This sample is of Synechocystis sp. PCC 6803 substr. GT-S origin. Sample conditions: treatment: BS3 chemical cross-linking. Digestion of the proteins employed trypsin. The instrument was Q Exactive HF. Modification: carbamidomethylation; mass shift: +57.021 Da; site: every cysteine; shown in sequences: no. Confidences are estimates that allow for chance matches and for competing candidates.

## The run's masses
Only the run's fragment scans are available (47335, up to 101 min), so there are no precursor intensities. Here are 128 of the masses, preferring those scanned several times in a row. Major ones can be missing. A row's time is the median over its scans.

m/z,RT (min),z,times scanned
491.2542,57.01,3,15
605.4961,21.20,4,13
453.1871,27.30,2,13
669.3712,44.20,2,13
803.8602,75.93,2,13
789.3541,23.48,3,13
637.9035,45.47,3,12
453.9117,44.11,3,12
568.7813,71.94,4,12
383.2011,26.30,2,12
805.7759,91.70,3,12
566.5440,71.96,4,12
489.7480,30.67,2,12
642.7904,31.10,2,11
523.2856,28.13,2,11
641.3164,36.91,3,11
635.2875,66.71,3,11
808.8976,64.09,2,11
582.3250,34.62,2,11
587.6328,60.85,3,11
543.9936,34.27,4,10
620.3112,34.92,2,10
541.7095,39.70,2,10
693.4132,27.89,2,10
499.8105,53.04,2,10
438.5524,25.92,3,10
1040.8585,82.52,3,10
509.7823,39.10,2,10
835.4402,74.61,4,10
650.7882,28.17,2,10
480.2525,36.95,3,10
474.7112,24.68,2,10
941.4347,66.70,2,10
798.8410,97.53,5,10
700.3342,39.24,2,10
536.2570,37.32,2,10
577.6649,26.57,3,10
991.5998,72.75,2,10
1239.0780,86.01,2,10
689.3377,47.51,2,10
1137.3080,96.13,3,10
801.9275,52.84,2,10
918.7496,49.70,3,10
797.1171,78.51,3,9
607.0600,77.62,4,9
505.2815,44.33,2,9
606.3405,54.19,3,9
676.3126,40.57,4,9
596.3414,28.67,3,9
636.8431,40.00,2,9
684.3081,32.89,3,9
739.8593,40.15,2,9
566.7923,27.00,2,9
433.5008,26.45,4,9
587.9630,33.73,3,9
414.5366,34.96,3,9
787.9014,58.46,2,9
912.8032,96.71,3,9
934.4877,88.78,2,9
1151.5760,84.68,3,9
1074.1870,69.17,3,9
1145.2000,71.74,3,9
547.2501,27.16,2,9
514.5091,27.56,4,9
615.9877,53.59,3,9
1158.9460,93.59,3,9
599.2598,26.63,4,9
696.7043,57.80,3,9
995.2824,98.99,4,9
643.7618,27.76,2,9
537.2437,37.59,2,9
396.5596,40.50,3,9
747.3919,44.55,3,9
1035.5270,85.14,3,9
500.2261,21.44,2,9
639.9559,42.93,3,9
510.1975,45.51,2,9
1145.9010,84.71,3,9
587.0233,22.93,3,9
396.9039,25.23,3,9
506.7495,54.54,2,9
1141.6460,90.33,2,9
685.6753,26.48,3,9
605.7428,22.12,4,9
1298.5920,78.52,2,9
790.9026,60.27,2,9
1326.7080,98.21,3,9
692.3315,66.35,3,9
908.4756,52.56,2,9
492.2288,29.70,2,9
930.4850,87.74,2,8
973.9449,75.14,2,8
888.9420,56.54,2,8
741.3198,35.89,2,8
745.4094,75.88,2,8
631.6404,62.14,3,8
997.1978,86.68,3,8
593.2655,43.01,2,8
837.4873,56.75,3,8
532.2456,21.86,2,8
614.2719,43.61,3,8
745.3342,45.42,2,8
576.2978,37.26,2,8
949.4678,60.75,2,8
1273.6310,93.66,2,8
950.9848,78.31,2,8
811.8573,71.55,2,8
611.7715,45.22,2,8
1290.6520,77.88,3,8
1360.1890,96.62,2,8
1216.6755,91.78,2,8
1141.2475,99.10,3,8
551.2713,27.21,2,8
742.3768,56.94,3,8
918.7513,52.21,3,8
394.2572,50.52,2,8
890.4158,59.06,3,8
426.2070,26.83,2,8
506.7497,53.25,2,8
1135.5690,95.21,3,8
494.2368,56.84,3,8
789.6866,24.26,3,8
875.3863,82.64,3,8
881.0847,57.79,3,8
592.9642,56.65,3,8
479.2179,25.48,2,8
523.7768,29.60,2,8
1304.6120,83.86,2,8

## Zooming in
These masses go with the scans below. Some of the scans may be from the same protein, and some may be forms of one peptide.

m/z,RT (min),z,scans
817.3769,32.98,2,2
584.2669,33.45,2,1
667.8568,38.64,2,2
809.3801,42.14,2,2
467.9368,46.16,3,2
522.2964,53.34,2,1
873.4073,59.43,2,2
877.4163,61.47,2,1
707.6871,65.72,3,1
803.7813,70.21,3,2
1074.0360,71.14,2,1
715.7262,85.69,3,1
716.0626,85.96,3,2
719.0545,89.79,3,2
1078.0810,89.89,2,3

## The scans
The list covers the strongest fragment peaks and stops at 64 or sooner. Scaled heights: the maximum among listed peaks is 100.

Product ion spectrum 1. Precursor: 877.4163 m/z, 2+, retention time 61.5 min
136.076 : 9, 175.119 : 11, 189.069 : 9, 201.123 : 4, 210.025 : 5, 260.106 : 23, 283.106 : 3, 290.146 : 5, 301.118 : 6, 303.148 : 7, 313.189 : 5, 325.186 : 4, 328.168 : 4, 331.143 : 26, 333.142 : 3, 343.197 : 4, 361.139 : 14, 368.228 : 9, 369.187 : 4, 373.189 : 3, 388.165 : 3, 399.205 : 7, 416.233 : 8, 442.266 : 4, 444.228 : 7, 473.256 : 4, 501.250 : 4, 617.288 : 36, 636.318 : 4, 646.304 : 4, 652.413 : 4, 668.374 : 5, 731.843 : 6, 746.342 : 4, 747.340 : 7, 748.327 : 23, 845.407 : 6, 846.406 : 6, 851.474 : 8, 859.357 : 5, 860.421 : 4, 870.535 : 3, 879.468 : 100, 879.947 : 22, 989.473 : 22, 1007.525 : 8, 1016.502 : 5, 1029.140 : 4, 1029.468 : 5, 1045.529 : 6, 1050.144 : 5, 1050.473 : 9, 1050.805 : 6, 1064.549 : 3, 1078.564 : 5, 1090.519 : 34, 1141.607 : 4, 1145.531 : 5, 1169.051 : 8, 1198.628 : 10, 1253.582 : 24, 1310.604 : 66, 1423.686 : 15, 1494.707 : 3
Plausible peptides:
1. GMAALGYTLQMPTEDR (0.99)
From: ATP-dependent zinc metalloprotease FtsH 4 (ftsH4, P73437)
Marked peaks: imm(Y) = 136.08; y1 = 175.12; b2 = 189.07; b3 = 260.11; y2 = 290.15; a4 = 303.15; int(AALG) = 313.19; int(TLQ-H2O) = 325.19; b4 = 331.14; int(TLQ) = 343.20; int(LQM) = 373.19; a5 = 416.23; b5 = 444.23; a6 = 473.26; b6 = 501.25; y5 = 617.29; b7-H2O = 646.30; y6 = 748.33; y7-NH3 = 859.36; y8 = 989.47; y9 = 1090.52; y10 = 1253.58; y11 = 1310.60; y12 = 1423.69

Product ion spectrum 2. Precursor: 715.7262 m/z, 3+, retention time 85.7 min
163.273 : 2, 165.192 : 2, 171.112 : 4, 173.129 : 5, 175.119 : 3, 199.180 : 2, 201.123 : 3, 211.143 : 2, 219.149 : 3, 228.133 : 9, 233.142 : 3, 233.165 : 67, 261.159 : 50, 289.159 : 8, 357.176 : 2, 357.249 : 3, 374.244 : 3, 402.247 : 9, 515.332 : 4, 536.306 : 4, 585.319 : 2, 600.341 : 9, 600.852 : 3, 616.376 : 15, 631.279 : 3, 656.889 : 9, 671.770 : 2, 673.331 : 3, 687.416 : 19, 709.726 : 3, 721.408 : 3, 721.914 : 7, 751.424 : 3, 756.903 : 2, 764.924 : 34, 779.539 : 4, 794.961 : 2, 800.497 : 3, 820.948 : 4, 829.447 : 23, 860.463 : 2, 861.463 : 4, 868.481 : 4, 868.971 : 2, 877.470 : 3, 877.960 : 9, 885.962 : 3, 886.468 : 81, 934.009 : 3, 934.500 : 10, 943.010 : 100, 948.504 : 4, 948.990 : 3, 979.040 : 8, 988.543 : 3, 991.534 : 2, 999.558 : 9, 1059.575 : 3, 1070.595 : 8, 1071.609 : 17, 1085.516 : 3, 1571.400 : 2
Plausible peptides:
1. FLLNESELRDQIATLLGGR (0.99)
From: ATP-dependent zinc metalloprotease FtsH 4 (ftsH4, P73437)
Marked peaks: int(LG) = 171.11; y1 = 175.12; int(LN) = 228.13; a2 = 233.17; b2 = 261.16; y3 = 289.16; int(LNE) = 357.18; b3 = 374.24; y4 = 402.25; y5 = 515.33; y11²⁺ = 600.34; y6 = 616.38; y12²⁺ = 656.89; b11²⁺ = 673.33; y7 = 687.42; prec-H2O³⁺ = 709.73; y13²⁺ = 721.41; y14²⁺ = 764.92; y8 = 800.50; y15²⁺ = 829.45; y16-H2O²⁺ = 877.47; y16-NH3²⁺ = 877.96; y16²⁺ = 886.47; y17-H2O²⁺ = 934.01; y17-NH3²⁺ = 934.50; y17²⁺ = 943.01; b17-H2O²⁺ = 948.50; y18²⁺ = 999.56

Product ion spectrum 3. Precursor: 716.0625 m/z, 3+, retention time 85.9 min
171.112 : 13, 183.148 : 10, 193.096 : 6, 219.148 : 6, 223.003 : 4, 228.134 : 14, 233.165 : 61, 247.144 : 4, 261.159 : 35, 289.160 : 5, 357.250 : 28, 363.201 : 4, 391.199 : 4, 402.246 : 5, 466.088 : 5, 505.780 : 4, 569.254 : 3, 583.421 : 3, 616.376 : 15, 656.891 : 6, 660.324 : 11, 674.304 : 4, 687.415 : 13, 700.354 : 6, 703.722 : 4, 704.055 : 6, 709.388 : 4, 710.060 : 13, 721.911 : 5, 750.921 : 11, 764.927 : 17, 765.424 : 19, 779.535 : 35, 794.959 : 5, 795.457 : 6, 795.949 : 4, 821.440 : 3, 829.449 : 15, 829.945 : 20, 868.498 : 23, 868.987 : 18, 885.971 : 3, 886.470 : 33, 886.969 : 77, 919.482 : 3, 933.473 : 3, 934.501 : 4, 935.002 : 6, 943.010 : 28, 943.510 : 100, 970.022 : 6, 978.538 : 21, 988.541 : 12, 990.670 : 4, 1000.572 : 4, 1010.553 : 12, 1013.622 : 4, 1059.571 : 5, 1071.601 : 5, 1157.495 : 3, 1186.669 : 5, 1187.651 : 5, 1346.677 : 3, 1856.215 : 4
Plausible peptides:
1. FLLNESELRDQIATLLGGR picked at isotope +1 (0.98)
From: ATP-dependent zinc metalloprotease FtsH 4 (ftsH4, P73437)
Marked peaks: int(LGG) = 228.13; a2 = 233.17; b2 = 261.16; y3 = 289.16; y4 = 402.25; y6 = 616.38; y12²⁺ = 656.89; y7 = 687.42; prec-NH3³⁺ = 710.06; y14²⁺ = 764.93; y14²⁺ M+1 = 765.42; y15²⁺ = 829.45; y15²⁺ M+1 = 829.95; y16²⁺ = 886.47; y16²⁺ M+1 = 886.97; y17-NH3²⁺ = 934.50; y17-NH3²⁺ M+1 = 935.00; y17²⁺ = 943.01; y17²⁺ M+1 = 943.51

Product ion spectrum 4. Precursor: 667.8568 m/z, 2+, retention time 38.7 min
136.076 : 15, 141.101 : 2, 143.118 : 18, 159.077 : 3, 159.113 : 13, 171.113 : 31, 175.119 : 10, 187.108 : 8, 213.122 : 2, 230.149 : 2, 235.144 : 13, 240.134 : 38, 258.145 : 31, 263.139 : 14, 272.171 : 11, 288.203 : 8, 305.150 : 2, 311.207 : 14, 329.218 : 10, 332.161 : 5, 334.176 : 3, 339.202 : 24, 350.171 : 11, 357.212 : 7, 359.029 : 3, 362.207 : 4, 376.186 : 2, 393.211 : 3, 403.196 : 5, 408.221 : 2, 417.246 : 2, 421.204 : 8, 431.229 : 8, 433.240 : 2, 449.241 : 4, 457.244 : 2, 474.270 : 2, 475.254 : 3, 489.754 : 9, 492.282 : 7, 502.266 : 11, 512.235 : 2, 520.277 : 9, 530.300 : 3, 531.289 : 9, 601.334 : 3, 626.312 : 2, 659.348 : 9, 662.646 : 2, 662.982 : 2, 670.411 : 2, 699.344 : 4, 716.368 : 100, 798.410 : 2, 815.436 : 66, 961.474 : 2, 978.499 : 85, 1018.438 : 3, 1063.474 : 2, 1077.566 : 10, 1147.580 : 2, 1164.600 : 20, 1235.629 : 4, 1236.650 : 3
Plausible peptides:
1. VASVYVGQNEIR (0.99)
From: ATP-dependent zinc metalloprotease FtsH 4 (ftsH4, P73437)
Marked peaks: imm(Y) = 136.08; a2 = 143.12; int(AS) = 159.08; int(SV-CO) = 159.11; b2 = 171.11; y1 = 175.12; int(SV) = 187.11; a3 = 230.15; int(VY-CO) = 235.14; b3-H2O = 240.13; b3 = 258.15; int(VY) = 263.14; y2 = 288.20; a4 = 329.22; b4-H2O = 339.20; y6-NH3²⁺ = 350.17; b4 = 357.21; int(VYV) = 362.21; y7²⁺ = 408.22; y3 = 417.25; int(ASVY) = 421.20; int(SVYV) = 449.24; y8²⁺ = 489.75; a5 = 492.28; b5-H2O = 502.27; b5 = 520.28; y4 = 531.29; b6-H2O = 601.33; y5 = 659.35; y6-NH3 = 699.34; y6 = 716.37; y7-NH3 = 798.41; y7 = 815.44; y8-NH3 = 961.47; y8 = 978.50; y9 = 1077.57; y10-NH3 = 1147.58; y10 = 1164.60; y11 = 1235.63

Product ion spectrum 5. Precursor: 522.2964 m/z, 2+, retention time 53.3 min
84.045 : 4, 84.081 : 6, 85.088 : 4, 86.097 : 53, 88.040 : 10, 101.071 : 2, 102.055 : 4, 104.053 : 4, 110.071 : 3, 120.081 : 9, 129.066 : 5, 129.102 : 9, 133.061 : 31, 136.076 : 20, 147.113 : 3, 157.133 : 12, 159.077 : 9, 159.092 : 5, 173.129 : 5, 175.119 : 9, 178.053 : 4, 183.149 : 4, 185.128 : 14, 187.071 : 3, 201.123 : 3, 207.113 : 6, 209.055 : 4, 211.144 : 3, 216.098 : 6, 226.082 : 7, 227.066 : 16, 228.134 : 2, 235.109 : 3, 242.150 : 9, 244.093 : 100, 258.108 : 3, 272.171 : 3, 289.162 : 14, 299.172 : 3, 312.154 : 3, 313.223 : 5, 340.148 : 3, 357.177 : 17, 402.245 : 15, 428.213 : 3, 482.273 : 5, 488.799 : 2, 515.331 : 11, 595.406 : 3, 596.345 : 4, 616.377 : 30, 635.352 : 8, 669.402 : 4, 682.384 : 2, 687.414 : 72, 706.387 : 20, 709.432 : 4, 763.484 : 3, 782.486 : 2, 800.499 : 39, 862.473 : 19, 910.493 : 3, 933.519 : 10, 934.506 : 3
Relative to scan 2, the neutral mass is about 1101.58 Da lighter. Shared peaks include scan 2's y1, y3, y4, y5, y6, y7 and y8.
Plausible peptides:
1. DQIATLLGGR (0.99)
From: ATP-dependent zinc metalloprotease FtsH 4 (ftsH4, P73437)
Marked peaks: imm(Q-NH3) = 84.05; imm(L/I) = 86.10; a1 = 88.04; imm(Q) = 101.07; int(IA-CO) = 157.13; y1 = 175.12; int(IA) = 185.13; a2 = 216.10; b2-H2O = 226.08; b2-NH3 = 227.07; int(LGG) = 228.13; int(QI) = 242.15; b2 = 244.09; y3 = 289.16; b3-NH3 = 340.15; b3 = 357.18; y4 = 402.25; b4 = 428.21; y5 = 515.33; y6 = 616.38; y7-H2O = 669.40; y7 = 687.41; y8-H2O = 782.49; y8 = 800.50

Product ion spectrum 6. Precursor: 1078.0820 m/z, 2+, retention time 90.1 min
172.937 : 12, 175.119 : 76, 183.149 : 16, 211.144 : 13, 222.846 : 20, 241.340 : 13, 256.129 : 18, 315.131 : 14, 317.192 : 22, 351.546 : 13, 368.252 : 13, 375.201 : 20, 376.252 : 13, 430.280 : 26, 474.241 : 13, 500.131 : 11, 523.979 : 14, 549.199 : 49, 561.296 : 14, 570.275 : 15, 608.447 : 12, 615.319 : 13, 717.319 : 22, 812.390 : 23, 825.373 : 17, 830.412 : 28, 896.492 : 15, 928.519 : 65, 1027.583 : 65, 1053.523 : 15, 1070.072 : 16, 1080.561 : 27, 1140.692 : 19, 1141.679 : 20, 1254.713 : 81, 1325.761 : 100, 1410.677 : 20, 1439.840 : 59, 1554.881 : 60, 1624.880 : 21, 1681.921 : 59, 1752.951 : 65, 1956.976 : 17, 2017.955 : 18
Plausible peptides:
1. TPGFAGADLANLVNEAALLAAR (0.99)
From: ATP-dependent zinc metalloprotease FtsH 4 (ftsH4, P73437)
Marked peaks: y1 = 175.12; b3 = 256.13; int(NEA) = 315.13; y3 = 317.19; y4 = 430.28; b5 = 474.24; b8 = 717.32; b9-H2O = 812.39; b9 = 830.41; y9 = 928.52; y10 = 1027.58; y11 = 1140.69; y12 = 1254.71; y13 = 1325.76; y16 = 1624.88; y17 = 1681.92; y18 = 1752.95

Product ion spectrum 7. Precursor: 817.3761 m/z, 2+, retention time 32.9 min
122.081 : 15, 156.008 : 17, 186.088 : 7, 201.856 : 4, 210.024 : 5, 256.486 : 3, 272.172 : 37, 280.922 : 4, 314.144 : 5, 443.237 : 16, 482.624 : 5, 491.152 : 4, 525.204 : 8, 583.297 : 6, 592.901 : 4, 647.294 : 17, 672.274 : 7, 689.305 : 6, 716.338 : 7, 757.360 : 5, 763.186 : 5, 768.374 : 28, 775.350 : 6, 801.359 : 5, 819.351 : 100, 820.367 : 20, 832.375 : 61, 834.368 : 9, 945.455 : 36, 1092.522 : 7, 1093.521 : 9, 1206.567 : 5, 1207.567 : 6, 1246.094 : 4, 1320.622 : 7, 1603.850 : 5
Plausible peptides:
1. GQQNNFLGQGM[Oxidation]GNPR (0.99)
From: ATP-dependent zinc metalloprotease FtsH 4 (ftsH4, P73437)
Marked peaks: b2 = 186.09; y2 = 272.17; b3 = 314.14; y4 = 443.24; b5-NH3 = 525.20; y6-CH4SO = 583.30; y6 = 647.29; b6-NH3 = 672.27; b6 = 689.31; y13-NH3²⁺ = 716.34; y8-CH4SO = 768.37; y7 = 775.35; y8 = 832.38; y9 = 945.46; y10 = 1092.52; y11 = 1206.57; y11 M+1 = 1207.57; y12 = 1320.62

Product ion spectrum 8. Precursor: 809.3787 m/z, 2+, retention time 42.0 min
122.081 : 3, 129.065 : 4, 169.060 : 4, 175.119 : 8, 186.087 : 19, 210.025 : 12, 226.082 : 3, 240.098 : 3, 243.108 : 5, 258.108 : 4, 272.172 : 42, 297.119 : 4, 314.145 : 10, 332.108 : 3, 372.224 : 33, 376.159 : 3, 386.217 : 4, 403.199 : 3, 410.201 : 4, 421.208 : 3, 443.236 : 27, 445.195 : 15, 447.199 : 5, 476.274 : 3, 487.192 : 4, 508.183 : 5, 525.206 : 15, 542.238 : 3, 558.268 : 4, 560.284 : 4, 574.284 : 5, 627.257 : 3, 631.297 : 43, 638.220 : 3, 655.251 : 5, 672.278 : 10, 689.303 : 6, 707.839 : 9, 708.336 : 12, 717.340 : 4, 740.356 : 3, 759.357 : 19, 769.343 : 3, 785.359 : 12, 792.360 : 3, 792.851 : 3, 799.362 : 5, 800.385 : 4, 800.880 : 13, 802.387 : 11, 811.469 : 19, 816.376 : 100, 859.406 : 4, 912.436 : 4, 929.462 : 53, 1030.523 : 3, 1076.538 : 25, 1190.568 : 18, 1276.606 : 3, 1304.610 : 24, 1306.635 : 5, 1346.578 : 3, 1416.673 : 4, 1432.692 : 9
Against scan 7, this peptide measures about 15.99 Da lighter. Recurring here: scan 7's b2, b3, b6, y2 and y4. Shifted by that mass: that scan's y6 to 631.30, y7 to 759.36, y8 to 816.38, y9 to 929.46, y10 to 1076.54.
Plausible peptides:
1. GQQNNFLGQGMGNPR (0.99)
From: ATP-dependent zinc metalloprotease FtsH 4 (ftsH4, P73437)
Marked peaks: b2-NH3 = 169.06; y1 = 175.12; b2 = 186.09; int(QN) = 243.11; y2 = 272.17; b3-NH3 = 297.12; b3 = 314.15; int(NNF) = 376.16; y3 = 386.22; y4 = 443.24; b5-NH3 = 525.21; b5 = 542.24; y5 = 574.28; y6 = 631.30; b6-NH3 = 672.28; b6 = 689.30; y13-NH3²⁺ = 708.34; y7 = 759.36; b7-NH3 = 785.36; y8-NH3 = 799.36; prec-H2O²⁺ = 800.39; prec-NH3²⁺ = 800.88; b7 = 802.39; y8 = 816.38; b8 = 859.41; y9-NH3 = 912.44; y9 = 929.46; y10 = 1076.54; y11 = 1190.57; y12 = 1304.61; b13 = 1346.58; y13 = 1432.69

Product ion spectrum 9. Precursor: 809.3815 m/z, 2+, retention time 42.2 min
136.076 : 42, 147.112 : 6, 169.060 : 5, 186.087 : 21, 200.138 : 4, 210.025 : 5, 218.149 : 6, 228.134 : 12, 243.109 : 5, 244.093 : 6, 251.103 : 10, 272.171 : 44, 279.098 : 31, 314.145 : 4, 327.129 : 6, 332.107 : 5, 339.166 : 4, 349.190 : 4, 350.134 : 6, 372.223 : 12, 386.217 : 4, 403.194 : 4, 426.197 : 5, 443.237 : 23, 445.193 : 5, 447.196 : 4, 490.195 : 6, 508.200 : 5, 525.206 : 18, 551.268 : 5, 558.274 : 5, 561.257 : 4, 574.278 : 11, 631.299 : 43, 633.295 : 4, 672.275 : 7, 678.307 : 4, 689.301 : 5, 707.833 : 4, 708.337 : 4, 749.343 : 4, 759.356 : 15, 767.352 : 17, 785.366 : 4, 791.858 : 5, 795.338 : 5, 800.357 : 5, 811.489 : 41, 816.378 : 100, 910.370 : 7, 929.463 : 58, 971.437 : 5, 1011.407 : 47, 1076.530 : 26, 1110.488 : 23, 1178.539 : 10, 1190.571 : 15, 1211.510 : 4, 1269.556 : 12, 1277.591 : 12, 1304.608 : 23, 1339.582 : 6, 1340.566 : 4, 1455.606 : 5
Same precursor as scan 8 and at about the same time. The peaks in common include that scan's y5, y6, y7, y8, y9, y10, y11 and y12.
Plausible peptides:
1. GQQNNFLGQGMGNPR (0.99)
From: ATP-dependent zinc metalloprotease FtsH 4 (ftsH4, P73437)
Marked peaks: b2-NH3 = 169.06; b2 = 186.09; int(QN) = 243.11; y2 = 272.17; b3 = 314.15; y3 = 386.22; y4 = 443.24; b5-NH3 = 525.21; y5 = 574.28; y6 = 631.30; b6-NH3 = 672.28; b6 = 689.30; y7 = 759.36; b7-NH3 = 785.37; y8 = 816.38; y9 = 929.46; y10 = 1076.53; y11 = 1190.57; y12 = 1304.61

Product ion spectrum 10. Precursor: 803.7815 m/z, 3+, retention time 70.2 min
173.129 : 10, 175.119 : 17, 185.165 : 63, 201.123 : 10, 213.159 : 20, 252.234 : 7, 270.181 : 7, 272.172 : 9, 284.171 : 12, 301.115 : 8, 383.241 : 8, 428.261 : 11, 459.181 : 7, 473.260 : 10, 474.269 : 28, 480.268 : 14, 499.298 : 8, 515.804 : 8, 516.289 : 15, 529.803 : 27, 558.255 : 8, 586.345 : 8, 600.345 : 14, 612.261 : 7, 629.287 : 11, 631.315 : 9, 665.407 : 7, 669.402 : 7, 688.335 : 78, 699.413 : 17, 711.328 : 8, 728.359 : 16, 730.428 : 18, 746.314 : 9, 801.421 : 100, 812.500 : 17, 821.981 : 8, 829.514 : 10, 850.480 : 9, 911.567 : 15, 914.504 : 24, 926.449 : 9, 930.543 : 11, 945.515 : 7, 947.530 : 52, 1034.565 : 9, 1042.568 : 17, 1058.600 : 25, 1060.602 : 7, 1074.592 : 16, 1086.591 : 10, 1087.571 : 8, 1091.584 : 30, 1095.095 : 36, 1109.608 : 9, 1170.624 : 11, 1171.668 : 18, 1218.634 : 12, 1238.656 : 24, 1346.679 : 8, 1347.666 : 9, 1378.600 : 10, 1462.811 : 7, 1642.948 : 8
Plausible peptides:
1. LPGLIAHQEVLFGSPGQLYTIR (0.90)
From: 4-hydroxy-tetrahydrodipicolinate reductase (dapB, P72642)
Marked peaks: y1 = 175.12; y8²⁺ = 474.27; b9²⁺ = 480.27; b10²⁺ = 529.80; b11²⁺ = 586.35; y7 = 850.48; y8 = 947.53; y9 = 1034.57; b10 = 1058.60; y10 = 1091.58; b21-NH3²⁺ = 1109.61; y11 = 1238.66; b14 = 1462.81

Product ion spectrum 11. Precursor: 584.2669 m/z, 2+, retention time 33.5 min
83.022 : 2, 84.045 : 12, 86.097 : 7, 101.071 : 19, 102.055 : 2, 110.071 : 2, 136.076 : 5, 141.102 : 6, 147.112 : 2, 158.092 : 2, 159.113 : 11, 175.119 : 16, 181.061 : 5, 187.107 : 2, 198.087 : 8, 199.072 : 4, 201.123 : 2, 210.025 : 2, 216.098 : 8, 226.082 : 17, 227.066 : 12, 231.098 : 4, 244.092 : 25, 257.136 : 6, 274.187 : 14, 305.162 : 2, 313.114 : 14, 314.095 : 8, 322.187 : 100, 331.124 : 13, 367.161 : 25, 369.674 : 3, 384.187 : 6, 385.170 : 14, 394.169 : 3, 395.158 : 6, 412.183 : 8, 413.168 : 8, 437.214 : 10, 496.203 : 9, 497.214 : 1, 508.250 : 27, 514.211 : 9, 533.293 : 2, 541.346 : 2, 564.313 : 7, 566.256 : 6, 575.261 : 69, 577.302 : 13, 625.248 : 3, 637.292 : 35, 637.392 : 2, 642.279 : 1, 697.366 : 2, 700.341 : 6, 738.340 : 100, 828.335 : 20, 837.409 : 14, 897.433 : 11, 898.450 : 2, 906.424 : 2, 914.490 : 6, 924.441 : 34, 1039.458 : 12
Plausible peptides:
1. QDSVTEADFR (0.99)
From: ATP-dependent zinc metalloprotease FtsH 4 (ftsH4, P73437)
Marked peaks: imm(E-H2O) = 84.05; a1 = 101.07; imm(E) = 102.06; y1-NH3 = 158.09; int(SV-CO) = 159.11; y1 = 175.12; int(SV) = 187.11; int(VT) = 201.12; a2 = 216.10; b2-H2O = 226.08; b2-NH3 = 227.07; int(TE) = 231.10; b2 = 244.09; y2-NH3 = 305.16; b3-H2O = 313.11; b3-NH3 = 314.10; y2 = 322.19; b3 = 331.12; y6²⁺ = 369.67; b4-H2O = 412.18; b4-NH3 = 413.17; y3 = 437.21; y4 = 508.25; b5-NH3 = 514.21; prec-H2O²⁺ = 575.26; y5 = 637.29; y6 = 738.34; b8-H2O = 828.34; y7 = 837.41; y8-H2O = 906.42; y8 = 924.44; y9 = 1039.46

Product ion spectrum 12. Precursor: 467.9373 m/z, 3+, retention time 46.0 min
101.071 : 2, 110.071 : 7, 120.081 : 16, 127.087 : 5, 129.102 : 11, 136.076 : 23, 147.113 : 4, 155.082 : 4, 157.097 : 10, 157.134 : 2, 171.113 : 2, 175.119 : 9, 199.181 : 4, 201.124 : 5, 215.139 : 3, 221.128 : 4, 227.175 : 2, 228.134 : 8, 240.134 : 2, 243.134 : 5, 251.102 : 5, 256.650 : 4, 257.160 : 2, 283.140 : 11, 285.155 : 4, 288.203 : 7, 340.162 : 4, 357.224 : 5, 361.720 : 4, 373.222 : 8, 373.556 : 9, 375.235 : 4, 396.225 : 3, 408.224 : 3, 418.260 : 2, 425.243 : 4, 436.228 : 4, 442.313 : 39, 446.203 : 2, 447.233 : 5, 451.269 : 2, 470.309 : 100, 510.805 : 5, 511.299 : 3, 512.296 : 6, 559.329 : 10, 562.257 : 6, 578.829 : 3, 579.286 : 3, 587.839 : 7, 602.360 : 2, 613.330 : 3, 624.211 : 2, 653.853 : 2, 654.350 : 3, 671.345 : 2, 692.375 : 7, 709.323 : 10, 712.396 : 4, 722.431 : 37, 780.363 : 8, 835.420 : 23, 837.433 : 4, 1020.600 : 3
Plausible peptides:
1. GGLGPGQIPIHSIR (0.99)
From: 4-hydroxy-tetrahydrodipicolinate reductase (dapB, P72642)
Marked peaks: imm(Q) = 101.07; imm(H) = 110.07; y1 = 175.12; b3 = 228.13; y4²⁺ = 256.65; a4 = 257.16; int(PGQ) = 283.14; b4 = 285.16; y2 = 288.20; int(GPGQ) = 340.16; y3-H2O = 357.22; y6²⁺ = 361.72; y3 = 375.24; int(PGQI) = 396.23; y7²⁺ = 418.26; int(IHSI) = 451.27; y9²⁺ = 510.81; y4 = 512.30; y10²⁺ = 559.33; y11-H2O²⁺ = 578.83; y11²⁺ = 587.84; y6 = 722.43; y9 = 1020.60

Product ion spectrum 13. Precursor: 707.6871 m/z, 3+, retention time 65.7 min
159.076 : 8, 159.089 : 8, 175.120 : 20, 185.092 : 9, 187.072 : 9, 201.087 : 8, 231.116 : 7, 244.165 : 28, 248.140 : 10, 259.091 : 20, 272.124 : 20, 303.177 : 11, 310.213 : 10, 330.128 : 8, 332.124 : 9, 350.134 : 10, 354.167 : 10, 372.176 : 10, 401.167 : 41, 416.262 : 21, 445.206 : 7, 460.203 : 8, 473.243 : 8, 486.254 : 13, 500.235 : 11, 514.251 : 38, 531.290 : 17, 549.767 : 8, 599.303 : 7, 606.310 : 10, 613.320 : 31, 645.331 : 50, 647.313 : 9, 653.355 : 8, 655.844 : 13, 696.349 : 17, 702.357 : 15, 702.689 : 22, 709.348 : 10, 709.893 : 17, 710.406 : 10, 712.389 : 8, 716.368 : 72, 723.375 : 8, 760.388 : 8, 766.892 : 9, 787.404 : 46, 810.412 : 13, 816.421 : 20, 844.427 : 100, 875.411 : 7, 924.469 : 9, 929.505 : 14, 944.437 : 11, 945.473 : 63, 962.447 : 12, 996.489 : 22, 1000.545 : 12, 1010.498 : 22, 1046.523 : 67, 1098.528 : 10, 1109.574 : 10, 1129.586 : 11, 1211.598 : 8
Plausible peptides:
1. AAEEIVFDSITTGAANDLQR (0.99)
From: ATP-dependent zinc metalloprotease FtsH 4 (ftsH4, P73437)
Marked peaks: int(TG) = 159.08; y1 = 175.12; int(AE) = 201.09; int(EE) = 259.09; b3 = 272.12; y2 = 303.18; int(AEE) = 330.13; int(FDS-H2O) = 332.12; int(FDS) = 350.13; int(EEI-H2O) = 354.17; int(EEI) = 372.18; b4 = 401.17; y3 = 416.26; y9²⁺ = 473.24; a5 = 486.25; b5 = 514.25; y4 = 531.29; b6 = 613.32; y5 = 645.33; y6 = 716.37; b7 = 760.39; y7 = 787.40; y8 = 844.43; b8 = 875.41; b9-H2O = 944.44; y9 = 945.47; b9 = 962.45; y10 = 1046.52

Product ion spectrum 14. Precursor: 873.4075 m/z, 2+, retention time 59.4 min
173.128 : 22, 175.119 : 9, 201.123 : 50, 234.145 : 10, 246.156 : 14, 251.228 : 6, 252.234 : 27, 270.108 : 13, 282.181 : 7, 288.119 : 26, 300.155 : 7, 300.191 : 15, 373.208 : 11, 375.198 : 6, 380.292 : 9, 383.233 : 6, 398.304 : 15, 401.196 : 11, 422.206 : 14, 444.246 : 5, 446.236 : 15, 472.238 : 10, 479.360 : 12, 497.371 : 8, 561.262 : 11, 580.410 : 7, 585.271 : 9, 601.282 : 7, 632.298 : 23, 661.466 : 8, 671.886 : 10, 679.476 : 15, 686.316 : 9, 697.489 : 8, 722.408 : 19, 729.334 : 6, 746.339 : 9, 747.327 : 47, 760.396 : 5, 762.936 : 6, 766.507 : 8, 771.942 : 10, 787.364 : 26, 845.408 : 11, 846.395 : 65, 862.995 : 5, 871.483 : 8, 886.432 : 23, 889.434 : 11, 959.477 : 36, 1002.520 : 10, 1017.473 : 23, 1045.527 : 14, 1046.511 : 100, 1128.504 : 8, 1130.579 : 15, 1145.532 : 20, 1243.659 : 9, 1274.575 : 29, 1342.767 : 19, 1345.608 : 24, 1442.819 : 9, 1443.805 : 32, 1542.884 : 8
Plausible peptides:
1. ATDLAEQMVTTYGMSK (0.99)
From: ATP-dependent zinc metalloprotease FtsH 4 (ftsH4, P73437)
Marked peaks: y2 = 234.15; b3-H2O = 270.11; b3 = 288.12; int(DLA) = 300.16; y4 = 422.21; a5 = 444.25; b5 = 472.24; y5 = 585.27; b6 = 601.28; y6 = 686.32; b7 = 729.33; y7 = 787.36; y8 = 886.43; y9 = 1017.47; y10-NH3 = 1128.50; y10 = 1145.53; y11 = 1274.58; y12 = 1345.61
Likely interfering peptide: LSVAEIQLENGDISVR, 2+, precursor 871.97. Ions: y1 = 175.12; b2 = 201.12; b3 = 300.19; y7 = 760.40; y8 = 889.43; y9 = 1002.52; y10 = 1130.58; y11 = 1243.66

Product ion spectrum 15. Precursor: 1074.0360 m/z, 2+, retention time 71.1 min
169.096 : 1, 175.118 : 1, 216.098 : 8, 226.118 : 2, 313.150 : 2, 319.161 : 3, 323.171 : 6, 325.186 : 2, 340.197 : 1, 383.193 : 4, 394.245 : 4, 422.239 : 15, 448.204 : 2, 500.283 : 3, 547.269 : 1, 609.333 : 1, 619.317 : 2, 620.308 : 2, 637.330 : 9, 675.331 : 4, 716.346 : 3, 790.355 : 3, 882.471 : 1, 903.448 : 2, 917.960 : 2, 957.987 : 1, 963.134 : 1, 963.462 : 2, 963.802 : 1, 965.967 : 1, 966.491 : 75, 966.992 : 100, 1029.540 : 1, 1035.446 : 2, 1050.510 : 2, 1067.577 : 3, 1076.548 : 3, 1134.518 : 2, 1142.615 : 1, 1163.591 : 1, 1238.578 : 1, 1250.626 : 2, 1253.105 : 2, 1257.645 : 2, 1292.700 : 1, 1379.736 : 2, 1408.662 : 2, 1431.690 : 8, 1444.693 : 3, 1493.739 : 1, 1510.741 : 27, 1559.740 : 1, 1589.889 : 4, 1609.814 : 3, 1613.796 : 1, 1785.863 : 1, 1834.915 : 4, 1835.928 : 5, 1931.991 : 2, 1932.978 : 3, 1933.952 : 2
Plausible peptides:
1. SQPPQVPYSLFIDQVEGDK (0.99)
From: ATP-dependent zinc metalloprotease FtsH 4 (ftsH4, P73437)
Marked peaks: b2 = 216.10; int(QP) = 226.12; b3 = 313.15; y3 = 319.16; int(QPP) = 323.17; int(PQV) = 325.19; int(PPQV) = 422.24; y4 = 448.20; y5 = 547.27; a6 = 609.33; b6-H2O = 619.32; b6-NH3 = 620.31; b6 = 637.33; y6 = 675.33; y7 = 790.36; y8 = 903.45; y16²⁺ = 917.96; y17²⁺ = 966.49; y17²⁺ M+1 = 966.99; y9 = 1050.51; y10 = 1163.59; y11 = 1250.63; y13 = 1510.74; y14 = 1609.81; y16 = 1834.92; y16 M+1 = 1835.93; y17 = 1931.99; y17 M+1 = 1932.98
Likely interfering peptide: GIYPAVDPLDSTSTMLQPSIVGSEHYDTAR, 3+, precursor 1074.19. Ions: y1 = 175.12; y9 = 1035.45; y10 = 1134.52; y13 = 1431.69; y14 = 1559.74

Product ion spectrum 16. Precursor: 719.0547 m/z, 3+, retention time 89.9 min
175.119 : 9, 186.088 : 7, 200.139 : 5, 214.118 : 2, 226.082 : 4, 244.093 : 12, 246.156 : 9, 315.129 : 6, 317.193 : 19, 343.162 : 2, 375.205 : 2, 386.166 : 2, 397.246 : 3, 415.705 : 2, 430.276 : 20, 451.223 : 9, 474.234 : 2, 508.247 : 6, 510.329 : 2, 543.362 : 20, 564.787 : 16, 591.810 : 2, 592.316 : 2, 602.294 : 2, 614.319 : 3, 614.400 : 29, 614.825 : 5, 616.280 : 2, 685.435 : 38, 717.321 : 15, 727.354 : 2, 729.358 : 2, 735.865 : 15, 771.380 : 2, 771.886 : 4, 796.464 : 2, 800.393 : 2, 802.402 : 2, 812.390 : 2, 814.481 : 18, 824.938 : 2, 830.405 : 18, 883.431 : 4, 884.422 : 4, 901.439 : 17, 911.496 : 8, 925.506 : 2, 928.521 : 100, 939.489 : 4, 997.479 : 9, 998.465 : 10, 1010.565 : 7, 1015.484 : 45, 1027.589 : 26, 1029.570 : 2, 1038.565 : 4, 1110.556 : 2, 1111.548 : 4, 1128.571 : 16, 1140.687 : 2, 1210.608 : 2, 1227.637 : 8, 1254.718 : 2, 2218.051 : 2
Same neutral mass as scan 6, at another charge and at about the same time. The peaks in common include scan 6's b8, b9, y1, y3, y4, y9, y10 and y12.
Plausible peptides:
1. TPGFAGADLANLVNEAALLAAR (0.90)
2. PTGFAGADLANLVNEAALLAAR (0.10)
The order of two neighbouring residues is in doubt.
From: ATP-dependent zinc metalloprotease FtsH 4 (ftsH4, P73437)
Marked peaks for the first candidate: y1 = 175.12; int(AN) = 186.09; int(VN) = 214.12; int(NE-H2O) = 226.08; int(NE) = 244.09; y2 = 246.16; int(NEA) = 315.13; y3 = 317.19; int(VNE) = 343.16; int(NEAA) = 386.17; y4 = 430.28; b5 = 474.23; y5 = 543.36; b7 = 602.29; y6 = 614.40; y7 = 685.44; b8 = 717.32; y8-H2O = 796.46; b9-H2O = 812.39; y8 = 814.48; b9 = 830.41; b10-H2O = 883.43; b10 = 901.44; y9-NH3 = 911.50; y9 = 928.52; b11-H2O = 997.48; b11-NH3 = 998.47; y10-NH3 = 1010.57; b11 = 1015.48; y10 = 1027.59; b12-H2O = 1110.56; b12-NH3 = 1111.55; b12 = 1128.57; b13-NH3 = 1210.61; b13 = 1227.64; y12 = 1254.72

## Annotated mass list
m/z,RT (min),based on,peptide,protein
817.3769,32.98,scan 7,GQQNNFLGQGM[Oxidation]GNPR,ftsH4
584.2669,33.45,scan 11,QDSVTEADFR,ftsH4
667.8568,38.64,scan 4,VASVYVGQNEIR,ftsH4
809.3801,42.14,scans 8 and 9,GQQNNFLGQGMGNPR,ftsH4
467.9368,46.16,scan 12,GGLGPGQIPIHSIR,dapB
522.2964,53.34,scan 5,DQIATLLGGR,ftsH4
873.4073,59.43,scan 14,ATDLAEQMVTTYGMSK,ftsH4
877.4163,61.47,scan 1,GMAALGYTLQMPTEDR,ftsH4
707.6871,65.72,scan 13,AAEEIVFDSITTGAANDLQR,ftsH4
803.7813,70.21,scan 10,LPGLIAHQEVLFGSPGQLYTIR,dapB
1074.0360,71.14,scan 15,SQPPQVPYSLFIDQVEGDK,ftsH4
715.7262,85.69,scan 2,FLLNESELRDQIATLLGGR,ftsH4
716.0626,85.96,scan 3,FLLNESELRDQIATLLGGR picked at isotope +1,ftsH4
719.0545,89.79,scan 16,TPGFAGADLANLVNEAALLAAR,ftsH4
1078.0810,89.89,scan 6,TPGFAGADLANLVNEAALLAAR,ftsH4

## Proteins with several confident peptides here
- Scans 1, 2, 3, 4, 5, 6, 7, 8, 9, 11, 13, 14, 15 and 16: 10 peptides of ATP-dependent zinc metalloprotease FtsH 4 (ftsH4, P73437). These scans cover residues 37-67, 377-398, 401-410, 464-534 and 544-558 of its 628 residues.
- Scans 10 and 12: 2 peptides of 4-hydroxy-tetrahydrodipicolinate reductase (dapB, P72642). These scans cover residues 206-241 of its 275 residues.